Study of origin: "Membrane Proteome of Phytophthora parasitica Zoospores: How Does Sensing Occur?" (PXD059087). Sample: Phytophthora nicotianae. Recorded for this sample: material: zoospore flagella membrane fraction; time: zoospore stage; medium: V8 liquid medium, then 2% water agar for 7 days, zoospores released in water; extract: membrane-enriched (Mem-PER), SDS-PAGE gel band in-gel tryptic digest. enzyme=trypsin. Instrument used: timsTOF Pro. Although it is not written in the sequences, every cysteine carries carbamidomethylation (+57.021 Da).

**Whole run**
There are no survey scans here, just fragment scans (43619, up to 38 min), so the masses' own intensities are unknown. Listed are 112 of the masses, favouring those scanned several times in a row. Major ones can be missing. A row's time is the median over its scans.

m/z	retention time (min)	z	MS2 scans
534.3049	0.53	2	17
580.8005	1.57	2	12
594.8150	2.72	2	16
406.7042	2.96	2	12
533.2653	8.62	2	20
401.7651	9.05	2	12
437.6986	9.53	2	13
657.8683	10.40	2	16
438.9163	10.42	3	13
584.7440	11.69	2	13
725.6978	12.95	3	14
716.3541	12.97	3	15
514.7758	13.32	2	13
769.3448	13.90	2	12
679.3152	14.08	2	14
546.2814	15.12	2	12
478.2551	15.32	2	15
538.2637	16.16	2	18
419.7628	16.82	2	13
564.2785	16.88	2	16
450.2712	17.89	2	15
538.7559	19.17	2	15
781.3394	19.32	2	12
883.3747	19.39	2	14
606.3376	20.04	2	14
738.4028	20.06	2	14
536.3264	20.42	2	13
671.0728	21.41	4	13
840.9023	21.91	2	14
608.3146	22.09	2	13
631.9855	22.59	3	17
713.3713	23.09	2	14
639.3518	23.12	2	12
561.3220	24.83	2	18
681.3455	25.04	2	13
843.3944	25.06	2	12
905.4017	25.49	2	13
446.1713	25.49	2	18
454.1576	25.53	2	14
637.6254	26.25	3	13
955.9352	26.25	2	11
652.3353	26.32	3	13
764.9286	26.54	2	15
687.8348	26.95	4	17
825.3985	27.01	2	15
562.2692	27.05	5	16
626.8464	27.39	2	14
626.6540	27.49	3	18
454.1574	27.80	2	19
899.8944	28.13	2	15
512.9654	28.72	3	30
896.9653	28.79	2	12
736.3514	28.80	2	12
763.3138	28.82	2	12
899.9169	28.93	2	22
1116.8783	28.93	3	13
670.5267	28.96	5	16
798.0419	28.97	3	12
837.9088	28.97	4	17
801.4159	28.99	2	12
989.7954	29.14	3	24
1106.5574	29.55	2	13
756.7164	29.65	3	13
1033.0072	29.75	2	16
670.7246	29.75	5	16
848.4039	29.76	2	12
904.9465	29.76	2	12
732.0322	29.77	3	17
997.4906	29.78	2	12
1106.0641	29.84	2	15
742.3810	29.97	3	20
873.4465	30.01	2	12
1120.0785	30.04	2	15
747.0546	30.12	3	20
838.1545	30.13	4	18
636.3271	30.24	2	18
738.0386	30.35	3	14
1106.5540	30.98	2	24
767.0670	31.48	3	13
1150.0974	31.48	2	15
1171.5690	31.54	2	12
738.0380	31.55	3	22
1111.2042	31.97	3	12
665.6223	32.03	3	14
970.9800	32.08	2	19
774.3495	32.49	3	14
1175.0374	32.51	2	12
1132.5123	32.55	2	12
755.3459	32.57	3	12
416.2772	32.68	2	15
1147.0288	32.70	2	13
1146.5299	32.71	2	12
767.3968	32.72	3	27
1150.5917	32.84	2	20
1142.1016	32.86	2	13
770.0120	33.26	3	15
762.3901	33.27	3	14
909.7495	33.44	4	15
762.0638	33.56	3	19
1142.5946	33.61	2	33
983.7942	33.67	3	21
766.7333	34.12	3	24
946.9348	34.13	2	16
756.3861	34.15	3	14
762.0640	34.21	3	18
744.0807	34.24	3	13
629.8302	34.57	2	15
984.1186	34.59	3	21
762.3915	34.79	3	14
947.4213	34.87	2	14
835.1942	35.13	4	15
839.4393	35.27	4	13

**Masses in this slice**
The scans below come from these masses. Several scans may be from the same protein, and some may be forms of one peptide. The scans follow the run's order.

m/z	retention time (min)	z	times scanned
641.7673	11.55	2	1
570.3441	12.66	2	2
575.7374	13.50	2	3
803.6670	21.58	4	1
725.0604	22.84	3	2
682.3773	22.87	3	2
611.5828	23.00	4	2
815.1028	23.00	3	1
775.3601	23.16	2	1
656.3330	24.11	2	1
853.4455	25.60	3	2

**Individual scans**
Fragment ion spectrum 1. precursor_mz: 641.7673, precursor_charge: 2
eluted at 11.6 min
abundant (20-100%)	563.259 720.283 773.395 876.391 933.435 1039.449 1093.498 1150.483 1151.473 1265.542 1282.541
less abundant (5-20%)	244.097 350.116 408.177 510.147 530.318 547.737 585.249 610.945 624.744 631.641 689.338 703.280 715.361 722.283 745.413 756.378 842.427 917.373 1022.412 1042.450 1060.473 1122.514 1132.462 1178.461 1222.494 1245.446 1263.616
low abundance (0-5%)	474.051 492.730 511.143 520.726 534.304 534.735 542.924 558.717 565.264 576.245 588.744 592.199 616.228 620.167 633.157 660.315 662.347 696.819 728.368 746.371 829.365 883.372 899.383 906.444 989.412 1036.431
Fragment matches: 350.116: y3 +CGN; 510.147: y4 +C; 720.283: y6 +PL; 876.391: y7 +R; 1039.449: y8 +Y; 244.097: b2 +NE; 563.259: b4 +YR; 660.315: b5 +P; 773.395: b6 +L; 933.435: b7 +C; 1150.483: b9 +CG; 1022.412: y8-NH3; 1151.473: y9-NH3; 576.245: y9-NH3 2+; 756.378: b6-NH3; 1132.462: b9-H2O; 1282.541: prec
Rank 1: NEYRPLCCGN, probability 99%

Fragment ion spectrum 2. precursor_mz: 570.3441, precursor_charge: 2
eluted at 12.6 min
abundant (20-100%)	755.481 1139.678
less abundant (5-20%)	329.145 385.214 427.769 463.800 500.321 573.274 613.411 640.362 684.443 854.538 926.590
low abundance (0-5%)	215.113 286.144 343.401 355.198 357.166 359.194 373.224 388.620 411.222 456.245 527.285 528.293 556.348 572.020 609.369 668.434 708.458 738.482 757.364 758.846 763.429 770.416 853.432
Fragment matches: 500.321: y4; 613.411: y5 +I; 684.443: y6 +A; 755.481: y7 +A; 854.538: y8 +V; 427.769: y8 2+; 286.144: b3 +DVA; 385.214: b4 +V; 456.245: b5 +A; 527.285: b6 +A; 640.362: b7 +I; 355.198: y3-NH3; 1139.678: prec
Rank 1: DVAVAAIKPQK, probability 99%

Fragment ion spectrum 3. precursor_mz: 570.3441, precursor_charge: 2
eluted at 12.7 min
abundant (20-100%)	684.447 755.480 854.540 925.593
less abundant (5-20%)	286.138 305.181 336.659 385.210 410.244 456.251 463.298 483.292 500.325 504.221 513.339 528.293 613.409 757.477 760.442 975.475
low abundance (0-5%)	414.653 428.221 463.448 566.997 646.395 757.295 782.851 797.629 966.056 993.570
Same precursor as scan 2 and at about the same time. Shared peaks include scan 2's b3, b4, b5, y4, y5, y6, y7 and y8.
Fragment matches: 500.325: y4; 613.409: y5 +I; 684.447: y6 +A; 755.480: y7 +A; 854.540: y8 +V; 925.593: y9 +A; 463.298: y9 2+; 286.138: b3 +DVA; 385.210: b4 +V; 456.251: b5 +A; 993.570: b10; 483.292: y4-NH3
Rank 1: DVAVAAIKPQK, probability 99%

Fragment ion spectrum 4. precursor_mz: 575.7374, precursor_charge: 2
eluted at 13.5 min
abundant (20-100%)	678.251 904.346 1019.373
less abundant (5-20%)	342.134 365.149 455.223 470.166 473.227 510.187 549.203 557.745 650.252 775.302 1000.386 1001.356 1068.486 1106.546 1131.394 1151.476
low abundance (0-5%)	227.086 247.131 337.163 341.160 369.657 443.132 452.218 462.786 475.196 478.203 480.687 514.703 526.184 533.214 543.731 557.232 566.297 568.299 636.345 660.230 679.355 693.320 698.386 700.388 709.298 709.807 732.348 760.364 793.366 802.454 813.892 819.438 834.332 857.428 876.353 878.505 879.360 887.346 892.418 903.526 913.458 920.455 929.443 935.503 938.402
Fragment matches: 247.131: y2 +DL; 473.227: y4 +PE; 337.163: b3 +AHQ; 549.203: b5 +D[Dehydrated]D; 678.251: b6 +E; 775.302: b7 +P; 904.346: b8 +E; 1019.373: b9 +D; 510.187: b9 2+; 1001.356: b9-H2O; 650.252: a6; 876.353: a8
Rank 1: AHQD[Dehydrated]DEPEDL, probability 45%; alternatively AHQDD[Dehydrated]EPEDL, probability 40%; alternatively something unlisted, probability 15%
The fragments leave the site open.

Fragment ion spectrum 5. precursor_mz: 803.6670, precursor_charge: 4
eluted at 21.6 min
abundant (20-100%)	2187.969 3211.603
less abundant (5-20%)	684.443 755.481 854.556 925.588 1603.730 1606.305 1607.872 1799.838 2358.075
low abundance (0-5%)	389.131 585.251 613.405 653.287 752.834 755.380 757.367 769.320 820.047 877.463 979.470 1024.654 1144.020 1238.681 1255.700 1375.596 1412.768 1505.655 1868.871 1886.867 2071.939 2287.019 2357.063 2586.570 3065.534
Compared with scan 2, the neutral mass is about 2071.97 Da heavier. The peaks in common include scan 2's y5, y6, y7 and y8. Moved by the same mass: scan 2's b3 to 2358.075 (b23 here).
Fragment matches: 613.405: y5; 684.443: y6 +A; 755.481: y7 +A; 854.556: y8 +V; 925.588: y9 +A; 1024.654: y10 +V; 1412.768: y14; 769.320: b7; 1375.596: b13; 752.834: b14 2+ +E; 1603.730: b15 +V; 1799.838: b17 +PV; 1886.867: b18 +S; 979.470: b19 2+ +A; 2187.969: b21 +DD; 2287.019: b22 +V; 1144.020: b22 2+; 2358.075: b23 +A; 3065.534: b30; 1868.871: b18-H2O; 1606.305: prec 2+; 3211.603: prec; 389.131: internal SADD; 585.251: internal PVSADD
Rank 1: TESQHADAQAQHAEVPVSADDVAVAAIKPQK, probability 90%

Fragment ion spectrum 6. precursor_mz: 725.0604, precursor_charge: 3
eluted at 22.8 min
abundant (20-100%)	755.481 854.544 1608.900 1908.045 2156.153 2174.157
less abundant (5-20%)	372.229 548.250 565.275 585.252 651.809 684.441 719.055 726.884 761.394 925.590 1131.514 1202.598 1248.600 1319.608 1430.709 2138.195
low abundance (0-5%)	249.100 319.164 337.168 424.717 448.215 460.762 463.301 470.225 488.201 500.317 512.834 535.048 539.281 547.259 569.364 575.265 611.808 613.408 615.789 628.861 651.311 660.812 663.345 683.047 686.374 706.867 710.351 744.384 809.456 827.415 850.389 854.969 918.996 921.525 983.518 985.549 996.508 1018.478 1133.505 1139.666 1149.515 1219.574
Compared with scan 2, the neutral mass is about 1033.49 Da heavier. The peaks in common include scan 2's y4, y5, y6, y7 and y8. Moved by the same mass: that scan's b3 to 1319.608 (b13 here).
Fragment matches: 372.229: y3 +PQK; 500.317: y4 +K; 613.408: y5 +I; 684.441: y6 +A; 755.481: y7 +A; 854.544: y8 +V; 925.590: y9 +A; 463.301: y9 2+; 512.834: y10 2+ +V; 1139.666: y11 +D; 1608.900: y16; 918.996: y18 2+ +EV; 1908.045: y19 +A; 337.168: b3 +QHA; 565.275: b5 +EV; 761.394: b7 +PV; 424.717: b8 2+ +S; 1149.515: b11 +ADD; 575.265: b11 2+; 1248.600: b12 +V; 1319.608: b13 +A; 249.100: b2-NH3; 547.259: b5-H2O; 548.250: b5-NH3; 1131.514: b11-H2O; 615.789: b12-H2O 2+; 651.311: b13-H2O 2+; 651.809: b13-NH3 2+; 719.055: prec-H2O 3+; 470.225: internal PVSAD; 585.252: internal PVSADD
Rank 1: QHAEVPVSADDVAVAAIKPQK, probability 99%

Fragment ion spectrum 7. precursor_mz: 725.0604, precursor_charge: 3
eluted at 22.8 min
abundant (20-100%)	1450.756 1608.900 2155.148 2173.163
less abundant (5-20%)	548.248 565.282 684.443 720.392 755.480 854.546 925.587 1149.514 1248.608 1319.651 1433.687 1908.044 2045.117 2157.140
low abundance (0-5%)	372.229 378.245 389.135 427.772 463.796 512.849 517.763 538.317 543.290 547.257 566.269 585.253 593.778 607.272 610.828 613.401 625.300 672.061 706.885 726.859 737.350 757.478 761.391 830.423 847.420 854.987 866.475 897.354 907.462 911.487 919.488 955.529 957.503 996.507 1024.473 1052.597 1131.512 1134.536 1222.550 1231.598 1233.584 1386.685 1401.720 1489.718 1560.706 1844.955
Same precursor as scan 6 and at about the same time. Shared peaks include that scan's y3, y5, y6, y7, y8, y9, y16 and y19.
Fragment matches: 372.229: y3 +PQK; 613.401: y5 +IK; 684.443: y6 +A; 755.480: y7 +A; 378.245: y7 2+; 854.546: y8 +V; 427.772: y8 2+; 925.587: y9 +A; 706.885: y14 2+; 1608.900: y16 +PV; 1908.044: y19 +AEV; 2045.117: y20 +H; 565.282: b5; 761.391: b7 +PV; 1149.514: b11; 1248.608: b12 +V; 1489.718: b15 +AVA; 547.257: b5-H2O; 548.248: b5-NH3; 830.423: b8-H2O; 1131.512: b11-H2O; 2173.163: prec; 585.253: internal PVSADD
Rank 1: QHAEVPVSADDVAVAAIKPQK, probability 99%

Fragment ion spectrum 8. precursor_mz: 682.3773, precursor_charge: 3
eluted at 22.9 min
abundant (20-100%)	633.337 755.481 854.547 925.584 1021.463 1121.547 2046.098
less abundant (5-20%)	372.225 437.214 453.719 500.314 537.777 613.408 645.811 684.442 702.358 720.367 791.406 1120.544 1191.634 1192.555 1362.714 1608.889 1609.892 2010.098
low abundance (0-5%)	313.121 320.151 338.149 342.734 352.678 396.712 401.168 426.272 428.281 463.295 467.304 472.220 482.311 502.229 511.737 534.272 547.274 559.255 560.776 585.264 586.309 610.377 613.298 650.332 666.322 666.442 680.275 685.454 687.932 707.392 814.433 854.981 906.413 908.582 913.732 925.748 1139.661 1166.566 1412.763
Compared with scan 6, this peptide measures about 128.05 Da lighter. Recurring here: that scan's y5, y6, y7, y8, y9, y9 2+, y11 and y16. Shifted by that mass: scan 6's b5 to 437.214 (b4 here), b7 to 633.337 (b6 here), b11 to 1021.463 (b10 here), b12 to 1120.544 (b11 here).
Fragment matches: 372.225: y3 +PQK; 500.314: y4 +K; 613.408: y5 +I; 684.442: y6 +A; 755.481: y7 +A; 854.547: y8 +V; 925.584: y9 +A; 463.295: y9 2+; 1139.661: y11 +DV; 1412.763: y14 +SAD; 1608.889: y16 +PV; 338.149: b3 +HAE; 437.214: b4 +V; 534.272: b5 +P; 633.337: b6 +V; 720.367: b7 +S; 791.406: b8 +A; 453.719: b9 2+ +D; 1021.463: b10 +D; 1120.544: b11 +V; 560.776: b11 2+; 645.811: b13 2+ +AV; 482.311: y4-H2O; 702.358: b7-H2O; 502.229: b10-H2O 2+; 401.168: internal ADDV; 1609.892: y16 M+1
Rank 1: HAEVPVSADDVAVAAIKPQK, probability 99%

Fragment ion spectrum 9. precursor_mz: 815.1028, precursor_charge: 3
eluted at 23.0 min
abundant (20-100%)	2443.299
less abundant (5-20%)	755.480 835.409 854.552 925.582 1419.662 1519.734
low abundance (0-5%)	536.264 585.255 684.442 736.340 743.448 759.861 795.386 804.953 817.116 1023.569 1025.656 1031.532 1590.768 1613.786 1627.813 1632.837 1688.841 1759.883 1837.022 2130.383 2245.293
Relative to scan 6, this peptide measures about 270.13 Da heavier. The peaks in common include scan 6's y6, y7, y8 and y9. Moved by the same mass: that scan's b5 to 835.409 (b8 here), b7 to 1031.532 (b10 here), b11 to 1419.662 (b14 here).
Fragment matches: 684.442: y6; 755.480: y7 +A; 854.552: y8 +V; 925.582: y9 +A; 804.953: y16 2+; 1837.022: y18 +EV; 536.264: b5; 736.340: b7 +AE; 835.409: b8 +V; 1031.532: b10 +PV; 1419.662: b14; 759.861: b15 2+ +V; 795.386: b16 2+ +A; 1688.841: b17 +V; 1759.883: b18 +A; 2443.299: prec; 585.255: internal PVSADD
Rank 1: AQAQHAEVPVSADDVAVAAIKPQK, probability 90%

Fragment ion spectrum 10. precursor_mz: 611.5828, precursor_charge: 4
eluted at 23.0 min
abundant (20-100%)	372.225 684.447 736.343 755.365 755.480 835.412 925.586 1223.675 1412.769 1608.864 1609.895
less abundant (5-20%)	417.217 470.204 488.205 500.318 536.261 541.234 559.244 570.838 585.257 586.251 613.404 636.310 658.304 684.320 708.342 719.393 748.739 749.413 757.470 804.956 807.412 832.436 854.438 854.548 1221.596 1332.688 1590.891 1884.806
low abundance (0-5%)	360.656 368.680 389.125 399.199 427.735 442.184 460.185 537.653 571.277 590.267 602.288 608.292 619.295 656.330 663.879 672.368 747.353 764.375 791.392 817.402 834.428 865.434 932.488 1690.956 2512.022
Same neutral mass as scan 9, in a different charge state and at about the same time. Recurring here: scan 9's b5, b7, b8, y6, y7, y8, y9 and y16 2+.
Fragment matches: 372.225: y3 +PQK; 500.318: y4 +K; 613.404: y5 +I; 684.447: y6 +A; 755.480: y7 +A; 854.548: y8 +V; 925.586: y9 +A; 1412.769: y14; 804.956: y16 2+ +PV; 748.739: y22 3+; 399.199: b4; 536.261: b5 +H; 736.343: b7 +AE; 835.412: b8 +V; 1590.891: y16-H2O; 1690.956: y17-NH3; 590.267: b6-NH3; 817.402: b8-H2O; 708.342: a7; 807.412: a8; 585.257: internal PVSADD
Rank 1: AQAQHAEVPVSADDVAVAAIKPQK, probability 99%

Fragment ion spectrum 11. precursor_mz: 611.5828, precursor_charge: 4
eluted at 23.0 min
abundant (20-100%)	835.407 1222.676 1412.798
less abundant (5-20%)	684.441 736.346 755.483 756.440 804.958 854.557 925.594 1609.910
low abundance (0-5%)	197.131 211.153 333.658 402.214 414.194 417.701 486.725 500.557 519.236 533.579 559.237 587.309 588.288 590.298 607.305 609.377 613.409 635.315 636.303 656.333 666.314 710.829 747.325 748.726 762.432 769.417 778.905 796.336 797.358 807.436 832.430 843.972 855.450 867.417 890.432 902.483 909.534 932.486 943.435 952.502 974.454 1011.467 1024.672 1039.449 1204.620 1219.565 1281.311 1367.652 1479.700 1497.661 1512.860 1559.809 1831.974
The same precursor as scan 10 and at about the same time. Shared peaks include that scan's y5, y6, y7, y8, y9, y14, y16 2+ and y22 3+.
Fragment matches: 613.409: y5; 684.441: y6 +A; 755.483: y7 +A; 854.557: y8 +V; 925.594: y9 +A; 1024.672: y10 +V; 1412.798: y14; 756.440: y15 2+ +V; 804.958: y16 2+ +P; 748.726: y22 3+; 607.305: b6; 736.346: b7 +E; 835.407: b8 +V; 932.486: b9 +P; 519.236: b5-NH3
Rank 1: AQAQHAEVPVSADDVAVAAIKPQK, probability 90%

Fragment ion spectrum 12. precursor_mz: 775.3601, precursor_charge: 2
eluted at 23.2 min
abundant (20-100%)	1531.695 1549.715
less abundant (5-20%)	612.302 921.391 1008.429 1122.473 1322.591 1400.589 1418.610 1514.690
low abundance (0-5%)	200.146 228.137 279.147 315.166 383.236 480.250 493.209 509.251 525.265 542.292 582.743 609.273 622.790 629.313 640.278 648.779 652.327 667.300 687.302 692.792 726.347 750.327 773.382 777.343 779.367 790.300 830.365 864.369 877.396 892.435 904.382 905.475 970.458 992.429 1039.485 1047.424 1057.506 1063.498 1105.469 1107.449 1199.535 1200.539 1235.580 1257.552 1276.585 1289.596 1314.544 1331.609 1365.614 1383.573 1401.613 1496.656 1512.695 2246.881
Fragment matches: no assignments
Rank 1: unidentified

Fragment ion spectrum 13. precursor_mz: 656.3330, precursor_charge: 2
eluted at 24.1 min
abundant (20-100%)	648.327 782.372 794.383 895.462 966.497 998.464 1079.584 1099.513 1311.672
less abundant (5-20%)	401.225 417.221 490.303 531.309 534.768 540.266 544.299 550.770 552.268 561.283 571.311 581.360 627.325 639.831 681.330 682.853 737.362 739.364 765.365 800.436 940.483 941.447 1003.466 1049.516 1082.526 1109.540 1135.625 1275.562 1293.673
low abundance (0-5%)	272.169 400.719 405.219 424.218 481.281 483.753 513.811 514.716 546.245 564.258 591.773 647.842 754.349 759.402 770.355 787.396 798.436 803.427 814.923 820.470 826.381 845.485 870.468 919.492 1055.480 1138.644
Fragment matches: 424.218: y3 +YNK; 681.330: y5 +EQ; 782.372: y6 +T; 895.462: y7 +L; 966.497: y8 +A; 483.753: y8 2+; 1079.584: y9 +L; 417.221: b4; 1311.672: prec
Rank 1: TMLALTEQYNK, probability 99%

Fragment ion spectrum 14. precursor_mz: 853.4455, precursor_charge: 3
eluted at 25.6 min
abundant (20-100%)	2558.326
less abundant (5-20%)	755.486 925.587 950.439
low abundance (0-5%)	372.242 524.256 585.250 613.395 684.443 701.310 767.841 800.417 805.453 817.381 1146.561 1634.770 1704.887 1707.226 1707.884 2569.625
Against scan 10, the neutral mass is about 115.01 Da heavier. Recurring here: that scan's y6, y7 and y9. Shifted by that mass: that scan's b8 to 950.439 (b9 here).
Fragment matches: 684.443: y6; 755.486: y7 +A; 925.587: y9 +AV; 950.439: b9; 524.256: b10 2+ +P; 1146.561: b11 +V; 767.841: b15 2+; 817.381: b16 2+ +V; 2558.326: prec
Rank 1: DAQAQHAEVPVSADDVAVAAIKPQK, probability 90%

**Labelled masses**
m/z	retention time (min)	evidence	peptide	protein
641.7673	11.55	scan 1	NEYRPLCCGN	Uncharacterized protein (W2L534)
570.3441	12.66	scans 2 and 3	DVAVAAIKPQK	Uncharacterized protein (W2L534)
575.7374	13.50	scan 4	AHQD[Dehydrated]DEPEDL (site uncertain)	Uncharacterized protein (W2L534)
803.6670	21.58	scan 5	TESQHADAQAQHAEVPVSADDVAVAAIKPQK	Uncharacterized protein (W2L534)
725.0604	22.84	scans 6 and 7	QHAEVPVSADDVAVAAIKPQK	Uncharacterized protein (W2L534)
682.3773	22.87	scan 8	HAEVPVSADDVAVAAIKPQK	Uncharacterized protein (W2L534)
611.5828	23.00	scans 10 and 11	AQAQHAEVPVSADDVAVAAIKPQK	Uncharacterized protein (W2L534)
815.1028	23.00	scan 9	AQAQHAEVPVSADDVAVAAIKPQK	Uncharacterized protein (W2L534)
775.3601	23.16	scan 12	unassigned	-
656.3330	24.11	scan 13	TMLALTEQYNK	26S proteasome non-ATPase regulatory subunit 14 (W2HIH3)
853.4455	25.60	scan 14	DAQAQHAEVPVSADDVAVAAIKPQK	Uncharacterized protein (W2L534)

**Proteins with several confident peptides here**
- Scans 1, 2, 3, 4, 5, 6, 7, 8, 9, 10, 11 and 14: 8 peptides of Uncharacterized protein (AM587_10017260, W2L534). These scans cover residues 2-32, 38-47 and 117-126 of its 126 residues.